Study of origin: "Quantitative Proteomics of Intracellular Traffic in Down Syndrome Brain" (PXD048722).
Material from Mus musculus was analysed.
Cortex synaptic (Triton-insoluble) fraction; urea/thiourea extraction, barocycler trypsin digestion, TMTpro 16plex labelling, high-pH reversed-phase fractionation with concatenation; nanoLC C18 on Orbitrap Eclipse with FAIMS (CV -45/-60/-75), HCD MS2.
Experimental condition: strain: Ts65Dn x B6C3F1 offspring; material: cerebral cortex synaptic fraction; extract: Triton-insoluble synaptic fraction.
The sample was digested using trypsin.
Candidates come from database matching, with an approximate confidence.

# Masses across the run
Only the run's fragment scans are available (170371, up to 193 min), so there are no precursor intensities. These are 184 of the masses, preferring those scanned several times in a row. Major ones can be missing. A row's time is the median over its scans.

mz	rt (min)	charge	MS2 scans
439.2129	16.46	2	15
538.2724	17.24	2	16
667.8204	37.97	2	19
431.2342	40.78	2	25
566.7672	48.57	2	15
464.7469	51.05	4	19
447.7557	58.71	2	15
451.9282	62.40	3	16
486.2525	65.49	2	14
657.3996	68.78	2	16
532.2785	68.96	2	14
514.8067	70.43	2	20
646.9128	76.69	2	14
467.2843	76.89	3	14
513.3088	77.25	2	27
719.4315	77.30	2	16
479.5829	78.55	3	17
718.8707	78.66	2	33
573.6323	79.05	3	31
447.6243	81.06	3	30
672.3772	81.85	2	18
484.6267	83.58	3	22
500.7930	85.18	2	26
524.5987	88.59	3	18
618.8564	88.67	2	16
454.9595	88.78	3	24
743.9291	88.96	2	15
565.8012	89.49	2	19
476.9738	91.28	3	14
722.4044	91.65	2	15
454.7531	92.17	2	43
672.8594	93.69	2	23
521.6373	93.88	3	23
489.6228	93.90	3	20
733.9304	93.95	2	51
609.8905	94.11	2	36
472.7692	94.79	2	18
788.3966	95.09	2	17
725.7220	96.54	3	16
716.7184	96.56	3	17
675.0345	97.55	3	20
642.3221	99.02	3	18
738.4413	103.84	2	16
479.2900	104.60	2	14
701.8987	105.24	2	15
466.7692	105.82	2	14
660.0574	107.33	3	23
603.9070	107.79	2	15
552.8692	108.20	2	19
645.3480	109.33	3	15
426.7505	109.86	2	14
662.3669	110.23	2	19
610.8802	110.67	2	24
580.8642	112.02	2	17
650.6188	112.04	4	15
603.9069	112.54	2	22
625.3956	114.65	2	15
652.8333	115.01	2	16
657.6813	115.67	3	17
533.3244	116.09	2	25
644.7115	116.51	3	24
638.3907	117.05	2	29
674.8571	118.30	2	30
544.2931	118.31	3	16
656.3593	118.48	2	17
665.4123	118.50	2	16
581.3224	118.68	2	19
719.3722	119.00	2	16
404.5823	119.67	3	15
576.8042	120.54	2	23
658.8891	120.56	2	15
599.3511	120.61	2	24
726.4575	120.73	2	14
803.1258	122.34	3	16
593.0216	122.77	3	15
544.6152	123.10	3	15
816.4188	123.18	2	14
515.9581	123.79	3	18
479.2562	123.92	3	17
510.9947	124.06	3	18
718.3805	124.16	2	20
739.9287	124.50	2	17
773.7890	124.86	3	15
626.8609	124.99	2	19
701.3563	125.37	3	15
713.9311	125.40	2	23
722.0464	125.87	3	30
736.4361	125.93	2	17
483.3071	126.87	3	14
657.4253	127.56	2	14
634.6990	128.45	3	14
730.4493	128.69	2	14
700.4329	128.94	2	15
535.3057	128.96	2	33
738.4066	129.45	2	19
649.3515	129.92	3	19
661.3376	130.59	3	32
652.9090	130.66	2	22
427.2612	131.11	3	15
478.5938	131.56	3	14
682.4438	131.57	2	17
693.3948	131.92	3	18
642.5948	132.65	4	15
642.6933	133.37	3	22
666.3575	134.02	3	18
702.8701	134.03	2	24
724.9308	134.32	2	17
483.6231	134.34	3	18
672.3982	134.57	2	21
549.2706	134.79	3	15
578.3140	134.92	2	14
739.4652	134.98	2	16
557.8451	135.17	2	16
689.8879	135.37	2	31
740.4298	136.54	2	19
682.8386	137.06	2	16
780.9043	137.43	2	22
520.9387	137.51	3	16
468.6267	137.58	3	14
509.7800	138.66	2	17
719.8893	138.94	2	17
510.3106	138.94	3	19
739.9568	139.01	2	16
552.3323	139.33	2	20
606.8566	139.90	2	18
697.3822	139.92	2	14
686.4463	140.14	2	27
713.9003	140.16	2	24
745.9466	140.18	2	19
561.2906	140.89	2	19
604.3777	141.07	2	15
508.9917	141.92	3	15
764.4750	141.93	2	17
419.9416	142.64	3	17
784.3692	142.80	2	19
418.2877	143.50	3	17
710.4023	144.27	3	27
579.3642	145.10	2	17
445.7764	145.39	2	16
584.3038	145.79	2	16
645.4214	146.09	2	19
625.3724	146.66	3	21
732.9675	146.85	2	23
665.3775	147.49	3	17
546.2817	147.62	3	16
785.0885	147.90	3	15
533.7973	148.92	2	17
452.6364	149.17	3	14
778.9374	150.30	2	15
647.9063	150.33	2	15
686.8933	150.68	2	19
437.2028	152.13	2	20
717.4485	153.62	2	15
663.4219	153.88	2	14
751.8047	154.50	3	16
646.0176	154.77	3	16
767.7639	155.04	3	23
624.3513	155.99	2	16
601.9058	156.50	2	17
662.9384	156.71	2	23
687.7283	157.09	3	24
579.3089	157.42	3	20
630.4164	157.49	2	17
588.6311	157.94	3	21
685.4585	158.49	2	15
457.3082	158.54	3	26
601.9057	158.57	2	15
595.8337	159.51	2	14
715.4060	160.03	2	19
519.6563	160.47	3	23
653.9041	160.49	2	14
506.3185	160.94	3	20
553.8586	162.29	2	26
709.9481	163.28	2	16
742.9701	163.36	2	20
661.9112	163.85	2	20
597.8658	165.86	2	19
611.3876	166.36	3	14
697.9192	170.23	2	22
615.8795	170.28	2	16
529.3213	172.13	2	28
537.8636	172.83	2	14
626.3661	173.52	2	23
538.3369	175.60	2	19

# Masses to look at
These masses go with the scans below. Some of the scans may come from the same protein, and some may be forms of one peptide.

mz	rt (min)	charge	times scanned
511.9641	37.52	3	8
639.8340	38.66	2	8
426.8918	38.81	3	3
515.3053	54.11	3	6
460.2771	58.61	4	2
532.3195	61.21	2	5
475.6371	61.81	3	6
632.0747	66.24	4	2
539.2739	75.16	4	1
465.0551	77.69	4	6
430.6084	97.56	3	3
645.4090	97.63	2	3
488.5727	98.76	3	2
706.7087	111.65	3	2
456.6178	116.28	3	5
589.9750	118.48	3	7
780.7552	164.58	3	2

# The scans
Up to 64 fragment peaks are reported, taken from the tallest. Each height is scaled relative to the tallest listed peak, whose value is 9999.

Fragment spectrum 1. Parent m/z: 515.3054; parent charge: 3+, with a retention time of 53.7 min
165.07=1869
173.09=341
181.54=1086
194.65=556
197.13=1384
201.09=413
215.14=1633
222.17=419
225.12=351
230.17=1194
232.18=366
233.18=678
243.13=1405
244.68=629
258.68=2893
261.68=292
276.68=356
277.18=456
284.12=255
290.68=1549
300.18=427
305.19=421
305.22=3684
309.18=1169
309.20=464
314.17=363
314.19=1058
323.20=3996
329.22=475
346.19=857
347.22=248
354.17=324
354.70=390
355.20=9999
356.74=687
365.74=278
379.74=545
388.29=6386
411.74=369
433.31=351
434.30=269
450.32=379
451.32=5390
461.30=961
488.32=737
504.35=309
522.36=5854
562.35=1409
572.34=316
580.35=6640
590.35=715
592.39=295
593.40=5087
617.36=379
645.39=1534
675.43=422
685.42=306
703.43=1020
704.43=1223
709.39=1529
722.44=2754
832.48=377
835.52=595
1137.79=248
Call: M[Oxidation]K[TMTpro]ELEAAK[TMTpro] - firm
Labelled peaks:
355.20  b3^2
580.35  b2
522.36  y2
451.32  y1
593.40  y3
305.22  tag ion
722.44  y4
215.14  int. EL-CO
290.68  b2^2
645.39  b3-CH4SO
709.39  b3
562.35  int. K[TMTpro]E
243.13  int. EL
704.43  y4-H2O
346.19  b3-H2O^2
835.52  y5
675.43  int. K[TMTpro]EL
201.09  int. EA
411.74  b4^2
314.17  int. LEA
433.31  y1-H2O
225.12  int. EL-H2O
173.09  int. EA-CO
504.35  y2-H2O
261.68  y2^2
434.30  y1-NH3

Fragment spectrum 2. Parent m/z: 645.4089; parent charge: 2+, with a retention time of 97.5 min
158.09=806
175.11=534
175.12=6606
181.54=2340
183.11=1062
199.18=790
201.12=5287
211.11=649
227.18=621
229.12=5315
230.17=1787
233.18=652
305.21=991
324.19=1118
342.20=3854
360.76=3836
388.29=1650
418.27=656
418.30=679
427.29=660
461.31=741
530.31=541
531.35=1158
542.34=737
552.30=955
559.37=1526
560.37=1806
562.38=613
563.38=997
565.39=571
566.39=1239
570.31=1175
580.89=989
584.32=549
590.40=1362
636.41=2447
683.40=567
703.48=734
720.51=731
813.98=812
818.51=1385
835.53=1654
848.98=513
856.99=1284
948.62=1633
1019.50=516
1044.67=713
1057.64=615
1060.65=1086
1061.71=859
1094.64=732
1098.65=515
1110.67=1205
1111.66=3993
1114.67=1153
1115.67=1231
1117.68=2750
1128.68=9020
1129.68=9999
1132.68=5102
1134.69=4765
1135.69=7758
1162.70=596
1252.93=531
Call: EVLLDIK[TMTpro]R - firm
Labelled peaks:
175.12  y1
229.12  b2
201.12  a2
342.20  b3
636.41  parent-H2O^2
835.53  y4
948.62  y5
818.51  y4-NH3
590.40  y2-NH3
570.31  b5
531.35  y6^2
324.19  b3-H2O
305.21  tag ion
580.89  y7^2
552.30  b5-H2O
1061.71  y6
158.09  y1-NH3
703.48  y3-NH3
720.51  y3
1044.67  y6-NH3
418.27  y4^2
211.11  b2-H2O
683.40  b6

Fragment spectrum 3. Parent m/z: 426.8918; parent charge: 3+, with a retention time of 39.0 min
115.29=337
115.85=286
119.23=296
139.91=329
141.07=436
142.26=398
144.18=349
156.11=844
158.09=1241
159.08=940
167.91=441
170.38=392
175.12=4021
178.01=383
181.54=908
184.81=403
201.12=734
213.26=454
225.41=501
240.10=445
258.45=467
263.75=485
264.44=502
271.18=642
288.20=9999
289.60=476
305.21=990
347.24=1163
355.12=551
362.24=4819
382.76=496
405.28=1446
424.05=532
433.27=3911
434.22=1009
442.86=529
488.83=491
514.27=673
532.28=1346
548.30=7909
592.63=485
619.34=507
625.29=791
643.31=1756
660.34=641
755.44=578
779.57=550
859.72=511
Call: [TMTpro]-GADAQEDLR - firm
Labelled peaks:
288.20  y2
548.30  b3
362.24  b1
175.12  y1
433.27  b2
643.31  y5-NH3
405.28  a2
532.28  y4
158.09  y1-NH3
305.21  tag ion
514.27  y4-H2O
271.18  y2-NH3
660.34  y5
619.34  b4

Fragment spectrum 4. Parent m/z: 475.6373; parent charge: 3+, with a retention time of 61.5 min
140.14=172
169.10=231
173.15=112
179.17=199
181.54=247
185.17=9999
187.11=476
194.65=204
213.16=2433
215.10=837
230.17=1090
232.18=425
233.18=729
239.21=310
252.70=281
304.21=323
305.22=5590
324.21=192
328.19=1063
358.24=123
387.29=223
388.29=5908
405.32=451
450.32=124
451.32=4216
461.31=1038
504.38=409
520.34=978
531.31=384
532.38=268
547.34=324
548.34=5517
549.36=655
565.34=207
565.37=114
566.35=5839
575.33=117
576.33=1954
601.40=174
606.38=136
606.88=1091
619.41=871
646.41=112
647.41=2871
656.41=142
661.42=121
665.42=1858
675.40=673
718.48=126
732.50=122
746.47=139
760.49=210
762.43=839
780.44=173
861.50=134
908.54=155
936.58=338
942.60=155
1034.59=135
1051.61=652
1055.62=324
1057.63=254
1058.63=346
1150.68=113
Call: LVDK[TMTpro]VDK[TMTpro] - firm
Labelled peaks:
185.17  a2
566.35  y2
305.22  tag ion
548.34  y2-H2O
451.32  y1
647.41  y3-H2O
213.16  b2
665.42  y3
606.88  y5^2
328.19  b3
762.43  int. DK[TMTpro]VD
215.10  int. VD
549.36  y4^2
187.11  int. VD-CO
504.38  int. K[TMTpro]V-CO
532.38  int. K[TMTpro]V
760.49  b4
324.21  y3-H2O^2
656.41  y6^2
746.47  int. VDK[TMTpro]V
732.50  a4

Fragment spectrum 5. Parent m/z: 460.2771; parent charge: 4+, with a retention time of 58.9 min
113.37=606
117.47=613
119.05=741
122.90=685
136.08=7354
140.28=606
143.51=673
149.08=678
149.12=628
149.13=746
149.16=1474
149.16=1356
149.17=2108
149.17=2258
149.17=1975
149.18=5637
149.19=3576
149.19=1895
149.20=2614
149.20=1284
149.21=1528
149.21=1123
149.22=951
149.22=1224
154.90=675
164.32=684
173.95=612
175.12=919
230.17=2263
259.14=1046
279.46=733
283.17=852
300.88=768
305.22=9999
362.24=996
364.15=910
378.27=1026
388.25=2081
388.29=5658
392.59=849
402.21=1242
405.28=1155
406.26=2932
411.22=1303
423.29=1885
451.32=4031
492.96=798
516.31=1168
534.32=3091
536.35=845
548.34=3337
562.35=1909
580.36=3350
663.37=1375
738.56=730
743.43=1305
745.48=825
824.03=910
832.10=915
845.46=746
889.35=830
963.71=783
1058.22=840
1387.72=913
Call: [TMTpro]-TQEK[TMTpro]YEK[TMTpro] - firm
Labelled peaks:
305.22  tag ion
136.08  immonium Y
451.32  y1
580.36  y2
548.34  b4^2
534.32  b2
406.26  b1
562.35  y2-H2O
663.37  b3
743.43  y3
516.31  b2-H2O
378.27  a1

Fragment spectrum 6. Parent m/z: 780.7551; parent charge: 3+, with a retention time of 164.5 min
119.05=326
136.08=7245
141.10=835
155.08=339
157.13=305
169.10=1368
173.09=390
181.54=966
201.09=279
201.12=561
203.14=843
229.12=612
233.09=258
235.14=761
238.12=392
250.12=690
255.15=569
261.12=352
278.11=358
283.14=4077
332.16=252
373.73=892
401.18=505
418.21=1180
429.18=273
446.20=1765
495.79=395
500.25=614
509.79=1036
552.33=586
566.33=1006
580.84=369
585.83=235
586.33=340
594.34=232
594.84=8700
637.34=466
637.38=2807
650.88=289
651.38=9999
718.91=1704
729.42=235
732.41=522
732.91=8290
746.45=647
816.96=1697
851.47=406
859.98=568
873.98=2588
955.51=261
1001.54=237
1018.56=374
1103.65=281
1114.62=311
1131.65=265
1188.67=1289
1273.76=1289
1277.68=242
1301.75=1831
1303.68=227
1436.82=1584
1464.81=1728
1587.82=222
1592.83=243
Call: [TMTpro]-GRLDSGQLGLYPANYVEAI - firm
Labelled peaks:
651.38  b10^2
594.84  b9^2
732.91  b11^2
136.08  immonium Y
283.14  int. PAN
873.98  b14^2
1301.75  b10
446.20  int. YPAN
1464.81  b11
816.96  b13^2
1436.82  a11
169.10  int. PA
1188.67  b9
1273.76  a10
509.79  b7^2
566.33  b8^2
373.73  b4^2
203.14  y2
141.10  int. PA-CO
250.12  int. NY-CO
746.45  b4
229.12  int. LD
201.12  int. LD-CO
173.09  int. EA-CO
1018.56  b7
278.11  int. NY
261.12  int. YP
586.33  b9-NH3^2
1114.62  b8-NH3
1103.65  a8
201.09  int. EA
1131.65  b8
955.51  b15^2
332.16  int. YPA
1001.54  b7-NH3
729.42  b4-NH3
585.83  b9-H2O^2

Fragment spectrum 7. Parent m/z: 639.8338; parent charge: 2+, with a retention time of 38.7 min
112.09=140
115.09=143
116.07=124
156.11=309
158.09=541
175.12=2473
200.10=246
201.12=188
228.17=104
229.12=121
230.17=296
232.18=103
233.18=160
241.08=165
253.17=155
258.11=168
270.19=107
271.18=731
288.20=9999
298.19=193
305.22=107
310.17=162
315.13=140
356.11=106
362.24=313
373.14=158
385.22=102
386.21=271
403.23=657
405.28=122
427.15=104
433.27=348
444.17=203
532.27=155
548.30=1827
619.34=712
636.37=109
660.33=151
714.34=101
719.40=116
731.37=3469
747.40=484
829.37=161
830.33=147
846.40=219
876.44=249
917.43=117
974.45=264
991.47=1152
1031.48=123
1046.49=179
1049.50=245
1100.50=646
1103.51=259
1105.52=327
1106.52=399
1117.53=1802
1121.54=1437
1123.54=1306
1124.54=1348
Same neutral mass as scan 3, at another charge and at about the same time. Shared peaks include scan 3's b1, b2, b3, b4, y1, y2, y4 and y5.
Call: [TMTpro]-GADAQEDLR - firm
Labelled peaks:
288.20  y2
731.37  y6
175.12  y1
548.30  b3
991.47  b7
271.18  y2-NH3
619.34  b4
403.23  y3
158.09  y1-NH3
747.40  b5
433.27  b2
362.24  b1
386.21  y3-NH3
876.44  b6
200.10  int. AQ
846.40  y7
444.17  int. DAQE
201.12  int. DL-CO
258.11  int. QE
829.37  y7-NH3
373.14  int. QED
532.27  y4
660.33  y5
112.09  immonium R-NH3
315.13  int. DAQ
405.28  a2
229.12  int. DL
917.43  y8
719.40  a5
270.19  y2-H2O
305.22  tag ion
385.22  y3-H2O
714.34  y6-NH3

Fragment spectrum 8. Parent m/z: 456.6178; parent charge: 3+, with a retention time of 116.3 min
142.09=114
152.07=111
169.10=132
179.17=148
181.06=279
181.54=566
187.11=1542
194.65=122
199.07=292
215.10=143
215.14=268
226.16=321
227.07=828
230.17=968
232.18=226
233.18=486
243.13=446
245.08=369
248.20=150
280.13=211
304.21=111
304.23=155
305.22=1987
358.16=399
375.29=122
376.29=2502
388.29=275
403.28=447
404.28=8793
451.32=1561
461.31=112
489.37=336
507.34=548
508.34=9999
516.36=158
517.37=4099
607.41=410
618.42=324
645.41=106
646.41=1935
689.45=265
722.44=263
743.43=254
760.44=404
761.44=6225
Call: [TMTpro]-VLEDVGK[TMTpro] - firm
Labelled peaks:
508.34  y2
404.28  b1
761.44  b4
517.37  b2
376.29  a1
305.22  tag ion
646.41  b3
451.32  y1
187.11  int. DV-CO
227.07  int. ED-H2O
243.13  int. LE
607.41  y3
358.16  int. LED
245.08  int. ED
489.37  a2
618.42  a3
226.16  y1^2
215.14  int. LE-CO
722.44  y4
743.43  b4-H2O
215.10  int. DV
304.21  y3^2

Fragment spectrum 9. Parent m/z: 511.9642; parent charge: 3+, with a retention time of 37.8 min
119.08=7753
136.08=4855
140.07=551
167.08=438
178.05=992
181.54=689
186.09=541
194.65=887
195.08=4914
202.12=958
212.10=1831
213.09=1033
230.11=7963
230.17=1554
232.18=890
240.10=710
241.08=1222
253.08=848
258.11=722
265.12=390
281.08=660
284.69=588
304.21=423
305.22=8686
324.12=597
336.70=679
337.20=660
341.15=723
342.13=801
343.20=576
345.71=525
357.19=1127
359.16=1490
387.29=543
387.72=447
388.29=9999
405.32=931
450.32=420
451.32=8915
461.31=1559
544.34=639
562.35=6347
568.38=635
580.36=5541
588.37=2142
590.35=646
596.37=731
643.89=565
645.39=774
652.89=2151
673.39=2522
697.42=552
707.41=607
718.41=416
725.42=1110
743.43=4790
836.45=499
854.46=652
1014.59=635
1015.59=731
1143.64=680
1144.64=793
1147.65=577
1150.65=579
Against scan 5, the neutral mass is about 304.21 Da lighter. The peaks in common include scan 5's y1, y2 and y3. Shifted by that mass: scan 5's b2 to 230.11, b3 to 359.16.
Call: TQEK[TMTpro]YEK[TMTpro] - firm
Labelled peaks:
451.32  y1
305.22  tag ion
230.11  b2
562.35  y2-H2O
580.36  y2
136.08  immonium Y
743.43  y3
652.89  y5^2
588.37  y4^2
212.10  b2-H2O
359.16  b3
725.42  y3-H2O
213.09  b2-NH3
202.12  a2
342.13  b3-NH3
596.37  int. K[TMTpro]Y
341.15  b3-H2O
258.11  int. QE
240.10  int. QE-H2O
854.46  int. EK[TMTpro]YE
568.38  int. K[TMTpro]Y-CO
643.89  y5-H2O^2
387.72  b4-NH3^2

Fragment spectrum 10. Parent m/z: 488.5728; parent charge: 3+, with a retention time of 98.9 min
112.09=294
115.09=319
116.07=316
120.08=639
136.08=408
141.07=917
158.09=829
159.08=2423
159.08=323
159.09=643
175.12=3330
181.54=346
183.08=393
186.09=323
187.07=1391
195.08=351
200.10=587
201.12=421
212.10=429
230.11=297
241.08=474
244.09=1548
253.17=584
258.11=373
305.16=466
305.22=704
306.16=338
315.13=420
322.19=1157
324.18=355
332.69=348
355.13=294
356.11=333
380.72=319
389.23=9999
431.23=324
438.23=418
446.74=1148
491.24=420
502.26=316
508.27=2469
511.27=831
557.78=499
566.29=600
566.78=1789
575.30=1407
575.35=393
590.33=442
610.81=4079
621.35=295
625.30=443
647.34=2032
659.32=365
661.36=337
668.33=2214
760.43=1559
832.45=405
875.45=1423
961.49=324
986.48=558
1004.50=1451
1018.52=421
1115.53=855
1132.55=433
Call: GADAQEDLRWFR - firm
Labelled peaks:
389.23  y5^2
610.81  y9^2
175.12  y1
508.27  y3
159.08  int. AD-CO
668.33  y10^2
647.34  y4-NH3
566.78  y8-NH3^2
760.43  y5-NH3
244.09  b3
1004.50  y7-NH3
875.45  y6-NH3
575.30  y8^2
187.07  int. AD
322.19  y2
446.74  y6^2
511.27  y7^2
158.09  y1-NH3
159.09  immonium W
120.08  immonium F
566.29  y8-H2O^2
200.10  int. AQ
305.16  y2-NH3
1132.55  y8-NH3
315.13  b4
491.24  y3-NH3
438.23  y6-NH3^2
258.11  int. QE
659.32  y10-H2O^2
324.18  y4-NH3^2
332.69  y4^2
380.72  y5-NH3^2
502.26  y7-H2O^2
230.11  int. QE-CO
112.09  immonium R-NH3

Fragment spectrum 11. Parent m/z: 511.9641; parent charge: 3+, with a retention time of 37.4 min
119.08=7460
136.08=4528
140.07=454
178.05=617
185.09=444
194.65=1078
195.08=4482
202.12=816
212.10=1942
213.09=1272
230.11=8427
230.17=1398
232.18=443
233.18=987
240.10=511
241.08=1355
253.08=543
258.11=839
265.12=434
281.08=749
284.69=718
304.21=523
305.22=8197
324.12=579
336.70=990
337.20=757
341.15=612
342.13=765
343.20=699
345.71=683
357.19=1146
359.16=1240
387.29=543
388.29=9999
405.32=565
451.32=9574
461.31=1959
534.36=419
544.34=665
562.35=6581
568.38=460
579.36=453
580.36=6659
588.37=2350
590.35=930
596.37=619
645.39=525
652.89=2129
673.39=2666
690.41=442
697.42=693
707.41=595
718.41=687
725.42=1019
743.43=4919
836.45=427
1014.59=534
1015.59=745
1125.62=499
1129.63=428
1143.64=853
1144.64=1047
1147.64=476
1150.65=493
Same precursor as scan 9 and at about the same time. The peaks in common include scan 9's b2, b3, y1, y2, y3, y4^2 and y5^2.
Call: TQEK[TMTpro]YEK[TMTpro] - firm
Labelled peaks:
451.32  y1
230.11  b2
305.22  tag ion
580.36  y2
562.35  y2-H2O
743.43  y3
136.08  immonium Y
588.37  y4^2
652.89  y5^2
212.10  b2-H2O
213.09  b2-NH3
359.16  b3
725.42  y3-H2O
258.11  int. QE
202.12  a2
342.13  b3-NH3
596.37  int. K[TMTpro]Y
341.15  b3-H2O
240.10  int. QE-H2O
568.38  int. K[TMTpro]Y-CO
579.36  y4-H2O^2
690.41  int. QEK[TMTpro]

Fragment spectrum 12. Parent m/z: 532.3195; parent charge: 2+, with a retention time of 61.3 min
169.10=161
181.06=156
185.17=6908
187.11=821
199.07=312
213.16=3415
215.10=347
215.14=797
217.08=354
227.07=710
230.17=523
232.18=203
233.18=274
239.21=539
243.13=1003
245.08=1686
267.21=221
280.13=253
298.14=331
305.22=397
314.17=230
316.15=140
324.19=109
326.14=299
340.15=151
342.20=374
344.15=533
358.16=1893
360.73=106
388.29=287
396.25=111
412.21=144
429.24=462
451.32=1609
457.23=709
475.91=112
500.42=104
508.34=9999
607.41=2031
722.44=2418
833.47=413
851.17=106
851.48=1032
Compared with scan 8, the neutral mass is about 304.21 Da lighter. Recurring here: scan 8's y1, y2, y3 and y4. Shifted by that mass: scan 8's b2 to 213.16, b3 to 342.20, b4 to 457.23.
Call: VLEDVGK[TMTpro] - firm
Labelled peaks:
508.34  y2
185.17  a2
213.16  b2
722.44  y4
607.41  y3
358.16  int. LED
245.08  int. ED
451.32  y1
851.48  y5
243.13  int. LE
187.11  int. DV-CO
215.14  int. LE-CO
227.07  int. ED-H2O
457.23  b4
344.15  int. EDV
429.24  a4
833.47  y5-H2O
305.22  tag ion
342.20  b3
217.08  int. ED-CO
215.10  int. DV
326.14  int. EDV-H2O
340.15  int. LED-H2O
324.19  b3-H2O

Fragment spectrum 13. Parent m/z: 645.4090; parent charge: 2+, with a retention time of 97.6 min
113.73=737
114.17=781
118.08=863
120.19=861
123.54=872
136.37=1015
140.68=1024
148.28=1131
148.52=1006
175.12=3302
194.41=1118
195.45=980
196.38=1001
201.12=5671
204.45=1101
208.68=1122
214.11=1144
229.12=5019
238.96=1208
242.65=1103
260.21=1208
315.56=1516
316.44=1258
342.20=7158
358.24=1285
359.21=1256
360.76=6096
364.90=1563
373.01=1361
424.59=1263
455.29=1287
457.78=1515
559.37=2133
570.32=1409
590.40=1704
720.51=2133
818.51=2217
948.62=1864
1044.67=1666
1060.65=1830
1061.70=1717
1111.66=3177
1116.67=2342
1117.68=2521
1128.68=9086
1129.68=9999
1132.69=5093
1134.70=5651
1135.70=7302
Same precursor as scan 2 and at about the same time. The peaks in common include that scan's b2, b3, b5, y1, y3, y5 and y6.
Call: EVLLDIK[TMTpro]R - good
Labelled peaks:
342.20  b3
201.12  a2
229.12  b2
175.12  y1
818.51  y4-NH3
720.51  y3
948.62  y5
1061.70  y6
590.40  y2-NH3
1044.67  y6-NH3
570.32  b5
455.29  b4

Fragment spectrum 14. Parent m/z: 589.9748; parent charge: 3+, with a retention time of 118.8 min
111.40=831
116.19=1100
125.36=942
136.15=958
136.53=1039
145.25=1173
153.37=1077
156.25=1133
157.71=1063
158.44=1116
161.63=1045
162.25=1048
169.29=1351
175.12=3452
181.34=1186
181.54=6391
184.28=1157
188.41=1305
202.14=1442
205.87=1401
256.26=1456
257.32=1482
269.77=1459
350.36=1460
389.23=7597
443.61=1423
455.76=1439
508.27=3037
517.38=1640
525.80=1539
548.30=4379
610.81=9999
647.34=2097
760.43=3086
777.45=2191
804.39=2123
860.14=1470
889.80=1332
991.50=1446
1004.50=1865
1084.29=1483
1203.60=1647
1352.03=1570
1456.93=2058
Relative to scan 10, this peptide measures about 304.21 Da heavier. The peaks in common include that scan's y1, y3, y5^2 and y9^2. Moved by the same mass: scan 10's b3 to 548.30.
Call: [TMTpro]-GADAQEDLRWFR - good
Labelled peaks:
610.81  y9^2
389.23  y5^2
548.30  b3
175.12  y1
760.43  y5-NH3
508.27  y3
777.45  y5
647.34  y4-NH3
1004.50  y7-NH3
1203.60  y9-NH3

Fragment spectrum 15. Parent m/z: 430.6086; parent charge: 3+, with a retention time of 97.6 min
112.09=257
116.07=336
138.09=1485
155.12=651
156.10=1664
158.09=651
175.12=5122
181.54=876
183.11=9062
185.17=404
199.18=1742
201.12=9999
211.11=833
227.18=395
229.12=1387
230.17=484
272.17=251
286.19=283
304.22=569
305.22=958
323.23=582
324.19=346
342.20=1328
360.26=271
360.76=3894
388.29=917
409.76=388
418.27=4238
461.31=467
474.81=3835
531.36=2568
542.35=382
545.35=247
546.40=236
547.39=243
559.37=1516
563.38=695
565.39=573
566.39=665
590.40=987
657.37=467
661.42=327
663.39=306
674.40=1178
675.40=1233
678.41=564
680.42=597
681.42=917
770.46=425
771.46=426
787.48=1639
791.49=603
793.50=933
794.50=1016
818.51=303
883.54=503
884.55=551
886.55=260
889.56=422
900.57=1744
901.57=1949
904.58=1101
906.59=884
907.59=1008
Same neutral mass as scan 13, at another charge and at about the same time. The peaks in common include that scan's b2, b3 and y1.
Call: EVLLDIK[TMTpro]R - firm
Labelled peaks:
201.12  a2
175.12  y1
418.27  y4^2
360.76  y3^2
474.81  y5^2
531.36  y6^2
199.18  int. LL-CO
229.12  b2
342.20  b3
590.40  y2-NH3
305.22  tag ion
211.11  b2-H2O
158.09  y1-NH3
304.22  y2^2
227.18  int. LL
409.76  y4-NH3^2
324.19  b3-H2O
661.42  int. DIK[TMTpro]
818.51  y4-NH3
112.09  immonium R-NH3
546.40  int. IK[TMTpro]

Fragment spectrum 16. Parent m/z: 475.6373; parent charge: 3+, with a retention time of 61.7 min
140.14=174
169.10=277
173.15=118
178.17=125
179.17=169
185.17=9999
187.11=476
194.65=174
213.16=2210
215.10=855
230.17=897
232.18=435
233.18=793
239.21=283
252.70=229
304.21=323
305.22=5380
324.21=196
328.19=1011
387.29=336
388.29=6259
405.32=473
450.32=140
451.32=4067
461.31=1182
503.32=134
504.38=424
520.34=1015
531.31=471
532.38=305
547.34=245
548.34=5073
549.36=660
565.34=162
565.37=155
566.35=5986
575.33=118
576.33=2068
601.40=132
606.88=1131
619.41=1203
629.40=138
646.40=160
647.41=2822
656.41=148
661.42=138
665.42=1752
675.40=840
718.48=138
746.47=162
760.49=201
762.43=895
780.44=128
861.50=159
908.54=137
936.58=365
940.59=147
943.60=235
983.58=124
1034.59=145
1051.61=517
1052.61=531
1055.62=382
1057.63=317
Same precursor as scan 4 and at about the same time. Shared peaks include scan 4's b3, b4, y1, y2, y3, y4^2, y5^2 and y6^2.
Call: LVDK[TMTpro]VDK[TMTpro] - firm
Labelled peaks:
185.17  a2
566.35  y2
305.22  tag ion
548.34  y2-H2O
451.32  y1
647.41  y3-H2O
213.16  b2
665.42  y3
606.88  y5^2
328.19  b3
762.43  int. DK[TMTpro]VD
215.10  int. VD
549.36  y4^2
187.11  int. VD-CO
504.38  int. K[TMTpro]V-CO
532.38  int. K[TMTpro]V
760.49  b4
324.21  y3-H2O^2
746.47  int. VDK[TMTpro]V
656.41  y6^2

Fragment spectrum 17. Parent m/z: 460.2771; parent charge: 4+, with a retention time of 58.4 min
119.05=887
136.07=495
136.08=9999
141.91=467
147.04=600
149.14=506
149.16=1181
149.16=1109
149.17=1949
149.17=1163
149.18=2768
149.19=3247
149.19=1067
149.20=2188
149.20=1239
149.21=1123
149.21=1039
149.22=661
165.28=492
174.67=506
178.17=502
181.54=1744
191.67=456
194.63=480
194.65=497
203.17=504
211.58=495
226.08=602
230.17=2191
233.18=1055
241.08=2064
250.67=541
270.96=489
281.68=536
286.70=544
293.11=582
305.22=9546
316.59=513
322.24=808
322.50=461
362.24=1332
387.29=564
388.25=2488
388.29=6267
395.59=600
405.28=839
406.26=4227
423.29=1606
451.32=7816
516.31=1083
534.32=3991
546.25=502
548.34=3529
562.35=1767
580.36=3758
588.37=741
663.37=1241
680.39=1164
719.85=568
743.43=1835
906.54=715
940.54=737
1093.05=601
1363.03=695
The same precursor as scan 5 and at about the same time. The peaks in common include that scan's b1, b2, b3, b4^2, y1, y2 and y3.
Call: [TMTpro]-TQEK[TMTpro]YEK[TMTpro] - firm
Labelled peaks:
136.08  immonium Y
305.22  tag ion
451.32  y1
406.26  b1
534.32  b2
580.36  y2
548.34  b4^2
743.43  y3
562.35  y2-H2O
663.37  b3
516.31  b2-H2O
588.37  y4^2
281.68  y2-H2O^2

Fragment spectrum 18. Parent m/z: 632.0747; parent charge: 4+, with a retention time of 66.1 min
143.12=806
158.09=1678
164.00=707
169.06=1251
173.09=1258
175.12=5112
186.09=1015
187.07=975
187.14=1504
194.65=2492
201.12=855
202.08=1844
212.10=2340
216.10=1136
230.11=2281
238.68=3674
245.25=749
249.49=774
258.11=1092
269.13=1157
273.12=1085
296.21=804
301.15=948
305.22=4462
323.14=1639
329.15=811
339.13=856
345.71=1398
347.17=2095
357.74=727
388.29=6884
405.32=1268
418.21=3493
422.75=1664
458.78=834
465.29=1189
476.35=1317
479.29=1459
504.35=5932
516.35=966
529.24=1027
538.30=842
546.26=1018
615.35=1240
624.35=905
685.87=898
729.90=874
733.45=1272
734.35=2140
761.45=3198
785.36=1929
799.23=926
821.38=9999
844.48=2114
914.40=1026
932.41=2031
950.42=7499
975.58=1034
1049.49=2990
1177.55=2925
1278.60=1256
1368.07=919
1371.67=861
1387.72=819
Call: [TMTpro]-KAEGATLSNATGAVESTSQAGDR - fair / K[TMTpro]AEGATLSNATGAVESTSQAGDR - speculative
The doubt is over which residue is modified.
Labelled peaks (best match):
821.38  y8
950.42  y9
504.35  b2
175.12  y1
305.22  tag ion
418.21  y4
761.45  b5
1049.49  y10
1177.55  y12
212.10  int. GAT-H2O
230.11  int. GAT
734.35  y7
844.48  b6-H2O
347.17  y3
932.41  y9-H2O
202.08  int. SN
158.09  y1-NH3
422.75  b6-H2O^2
479.29  b7-H2O^2
345.71  b4^2
476.35  a2
733.45  a5
405.32  a1
173.09  int. AT
1278.60  y13
169.06  int. EG-H2O
615.35  b10-H2O^2
216.10  int. SQ
258.11  int. AEG
273.12  y2-NH3
975.58  b7
529.24  y5-NH3
546.26  y5
186.09  int. NA
187.07  int. EG
301.15  int. ATGA
624.35  b10^2
729.90  b13-H2O^2
201.12  int. LS
329.15  int. AEGA

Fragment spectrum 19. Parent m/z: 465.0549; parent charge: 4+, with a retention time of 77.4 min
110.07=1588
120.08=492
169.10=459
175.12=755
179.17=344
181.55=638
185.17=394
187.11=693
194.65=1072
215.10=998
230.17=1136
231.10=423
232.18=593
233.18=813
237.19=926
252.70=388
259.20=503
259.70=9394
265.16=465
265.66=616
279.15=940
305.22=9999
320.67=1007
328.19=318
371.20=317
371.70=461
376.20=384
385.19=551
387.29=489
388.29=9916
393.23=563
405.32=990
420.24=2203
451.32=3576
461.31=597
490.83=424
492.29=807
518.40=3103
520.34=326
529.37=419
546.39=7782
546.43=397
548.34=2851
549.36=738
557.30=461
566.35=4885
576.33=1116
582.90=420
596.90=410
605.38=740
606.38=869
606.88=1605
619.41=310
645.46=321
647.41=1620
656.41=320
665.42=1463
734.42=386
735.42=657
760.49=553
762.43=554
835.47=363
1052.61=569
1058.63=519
Against scan 4, the neutral mass is about 432.30 Da heavier. Recurring here: that scan's y1, y2, y3, y4^2, y5^2 and y6^2. Shifted by that mass: that scan's b2 to 645.46 (b3 here), b3 to 760.49 (b4 here).
Call: K[TMTpro]LVDK[TMTpro]VDK[TMTpro] - good
Labelled peaks:
305.22  tag ion
546.39  b2
566.35  y2
451.32  y1
518.40  a2
548.34  y2-H2O
647.41  y3-H2O
606.88  y5^2
665.42  y3
405.32  a1
549.36  y4^2
762.43  int. DK[TMTpro]VD
760.49  b4
529.37  b2-NH3
596.90  b5^2
645.46  b3
656.41  y6^2
328.19  int. LVD

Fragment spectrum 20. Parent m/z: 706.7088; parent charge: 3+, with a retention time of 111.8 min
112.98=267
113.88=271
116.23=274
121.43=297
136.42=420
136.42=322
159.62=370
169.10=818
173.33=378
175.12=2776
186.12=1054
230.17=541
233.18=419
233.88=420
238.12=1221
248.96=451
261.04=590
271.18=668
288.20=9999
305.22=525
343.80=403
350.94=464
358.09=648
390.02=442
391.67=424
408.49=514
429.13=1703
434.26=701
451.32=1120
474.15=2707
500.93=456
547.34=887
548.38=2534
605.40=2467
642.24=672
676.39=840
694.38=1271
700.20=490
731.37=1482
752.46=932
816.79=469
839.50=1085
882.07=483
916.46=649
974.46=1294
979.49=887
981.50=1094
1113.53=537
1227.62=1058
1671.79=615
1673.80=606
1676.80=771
Relative to scan 7, this peptide measures about 839.45 Da heavier. Shared peaks include scan 7's y1, y2 and y6.
Call: [TMTpro]-ELEQAIRGADAQEDLR - good
Labelled peaks:
288.20  y2
175.12  y1
731.37  y6
974.46  y9
694.38  b10^2
547.34  b2
676.39  b3
434.26  b1
271.18  y2-NH3
1113.53  y10-NH3
305.22  tag ion

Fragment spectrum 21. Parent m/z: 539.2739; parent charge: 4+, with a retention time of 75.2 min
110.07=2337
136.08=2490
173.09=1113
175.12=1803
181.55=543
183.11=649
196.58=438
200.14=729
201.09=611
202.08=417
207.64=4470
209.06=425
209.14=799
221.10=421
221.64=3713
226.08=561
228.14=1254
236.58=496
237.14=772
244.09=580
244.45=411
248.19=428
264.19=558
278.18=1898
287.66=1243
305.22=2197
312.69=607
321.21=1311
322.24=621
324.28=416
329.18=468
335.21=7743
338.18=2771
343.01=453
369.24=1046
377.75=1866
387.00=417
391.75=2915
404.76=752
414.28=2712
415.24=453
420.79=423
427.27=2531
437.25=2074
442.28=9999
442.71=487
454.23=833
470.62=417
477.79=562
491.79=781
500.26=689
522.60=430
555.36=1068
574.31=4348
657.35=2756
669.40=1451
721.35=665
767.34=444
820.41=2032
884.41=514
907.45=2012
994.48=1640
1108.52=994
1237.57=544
Call: [TMTpro]-HLNLAENSSYM[Oxidation]HVYR - firm
Labelled peaks:
442.28  b1
335.21  b3^2
574.31  y4
221.64  b1^2
391.75  b4^2
338.18  y2
657.35  y5-CH4SO
414.28  a1
427.27  b5^2
136.08  immonium Y
110.07  immonium H
305.22  tag ion
437.25  y3
820.41  y6-CH4SO
907.45  y7-CH4SO
278.18  b2^2
175.12  y1
994.48  y8-CH4SO
669.40  b3
228.14  int. LN
287.66  y4^2
173.09  int. AE-CO
555.36  b2
1108.52  y9-CH4SO
209.14  int. HV-CO
491.79  b6^2
237.14  int. HV
200.14  int. LN-CO
721.35  y5
201.09  int. AE
244.09  int. EN
226.08  int. EN-H2O
1237.57  y10-CH4SO
884.41  y6
442.71  y6^2
202.08  int. NS

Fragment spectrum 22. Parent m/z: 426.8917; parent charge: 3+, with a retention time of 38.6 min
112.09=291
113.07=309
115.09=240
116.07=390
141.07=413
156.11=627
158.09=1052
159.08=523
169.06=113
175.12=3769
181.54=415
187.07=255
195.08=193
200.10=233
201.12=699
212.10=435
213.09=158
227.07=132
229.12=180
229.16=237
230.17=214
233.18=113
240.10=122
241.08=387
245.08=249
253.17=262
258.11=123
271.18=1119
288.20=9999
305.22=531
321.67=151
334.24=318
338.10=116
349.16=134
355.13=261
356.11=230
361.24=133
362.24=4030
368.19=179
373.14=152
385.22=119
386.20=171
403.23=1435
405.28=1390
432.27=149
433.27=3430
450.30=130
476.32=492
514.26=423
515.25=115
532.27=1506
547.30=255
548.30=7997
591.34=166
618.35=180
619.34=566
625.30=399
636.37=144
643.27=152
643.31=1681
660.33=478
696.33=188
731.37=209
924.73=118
The same neutral mass as scan 7, at another charge and at about the same time. The peaks in common include scan 7's b3, b4, y1, y2, y3, y4, y5 and y6.
Call: [TMTpro]-GADAQEDLR - firm
Labelled peaks:
288.20  y2
548.30  b3
362.24  b1
175.12  y1
433.27  b2
643.31  y5-NH3
532.27  y4
403.23  y3
405.28  a2
271.18  y2-NH3
158.09  y1-NH3
201.12  int. DL-CO
619.34  b4
305.22  tag ion
159.08  int. AD-CO
660.33  y5
514.26  y4-H2O
334.24  a1
112.09  immonium R-NH3
355.13  int. QED-H2O
187.07  int. AD
245.08  int. ED
200.10  int. AQ
731.37  y6
229.12  int. DL
386.20  y3-NH3
591.34  a4
373.14  int. QED
321.67  y5-H2O^2
227.07  int. ED-H2O
258.11  int. QE
240.10  int. QE-H2O
385.22  y3-H2O
515.25  y4-NH3

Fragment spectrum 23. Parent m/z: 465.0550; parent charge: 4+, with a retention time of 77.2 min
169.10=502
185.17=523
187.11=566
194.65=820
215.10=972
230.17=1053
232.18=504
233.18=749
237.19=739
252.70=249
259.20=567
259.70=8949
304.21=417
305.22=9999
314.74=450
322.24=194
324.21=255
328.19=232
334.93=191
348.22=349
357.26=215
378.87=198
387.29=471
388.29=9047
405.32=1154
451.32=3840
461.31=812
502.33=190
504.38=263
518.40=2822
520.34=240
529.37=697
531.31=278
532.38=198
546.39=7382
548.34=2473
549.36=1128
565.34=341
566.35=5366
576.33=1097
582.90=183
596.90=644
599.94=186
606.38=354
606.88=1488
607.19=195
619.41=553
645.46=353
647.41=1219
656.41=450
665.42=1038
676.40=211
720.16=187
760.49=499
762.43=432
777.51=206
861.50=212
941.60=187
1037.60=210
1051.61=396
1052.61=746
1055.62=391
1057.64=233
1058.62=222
Same precursor as scan 19 and at about the same time. Recurring here: that scan's b4, b5^2, y1, y2, y3, y4^2, y5^2 and y6^2.
Call: K[TMTpro]LVDK[TMTpro]VDK[TMTpro] - good
Labelled peaks:
305.22  tag ion
546.39  b2
566.35  y2
451.32  y1
518.40  a2
548.34  y2-H2O
606.88  y5^2
647.41  y3-H2O
405.32  a1
549.36  y4^2
665.42  y3
529.37  b2-NH3
596.90  b5^2
760.49  b4
656.41  y6^2
762.43  int. DK[TMTpro]VD
645.46  b3
324.21  y3-H2O^2
328.19  int. LVD

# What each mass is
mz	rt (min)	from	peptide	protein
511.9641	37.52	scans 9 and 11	TQEK[TMTpro]YEK[TMTpro]	Pacsin1
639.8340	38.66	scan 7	[TMTpro]-GADAQEDLR	Pacsin1
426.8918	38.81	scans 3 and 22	[TMTpro]-GADAQEDLR	Pacsin1
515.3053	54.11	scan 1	M[Oxidation]K[TMTpro]ELEAAK[TMTpro]	Pacsin1
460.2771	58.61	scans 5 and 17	[TMTpro]-TQEK[TMTpro]YEK[TMTpro]	Pacsin1
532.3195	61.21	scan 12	VLEDVGK[TMTpro]	Pacsin1
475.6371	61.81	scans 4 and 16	LVDK[TMTpro]VDK[TMTpro]	Pacsin1
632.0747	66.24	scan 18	[TMTpro]-KAEGATLSNATGAVESTSQAGDR (site uncertain)	Pacsin1
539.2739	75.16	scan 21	[TMTpro]-HLNLAENSSYM[Oxidation]HVYR	Pacsin1
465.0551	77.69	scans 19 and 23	K[TMTpro]LVDK[TMTpro]VDK[TMTpro]	Pacsin1
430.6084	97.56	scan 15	EVLLDIK[TMTpro]R	Pacsin1
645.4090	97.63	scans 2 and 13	EVLLDIK[TMTpro]R	Pacsin1
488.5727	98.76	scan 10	GADAQEDLRWFR	Pacsin1
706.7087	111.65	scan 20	[TMTpro]-ELEQAIRGADAQEDLR	Pacsin1
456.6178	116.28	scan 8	[TMTpro]-VLEDVGK[TMTpro]	Pacsin1
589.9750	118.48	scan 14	[TMTpro]-GADAQEDLRWFR	Pacsin1
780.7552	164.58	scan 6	[TMTpro]-GRLDSGQLGLYPANYVEAI	Pacsin1

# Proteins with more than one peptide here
- Scans 1, 2, 3, 4, 5, 6, 7, 8, 9, 10, 11, 12, 13, 14, 15, 16, 17, 18, 19, 20, 21, 22 and 23: 12 peptides of Protein kinase C and casein kinase substrate in neurons protein 1 (Pacsin1, Q61644). These scans cover residues 147-154, 187-194, 202-215, 244-285, 319-341 and 423-441 of its 441 residues.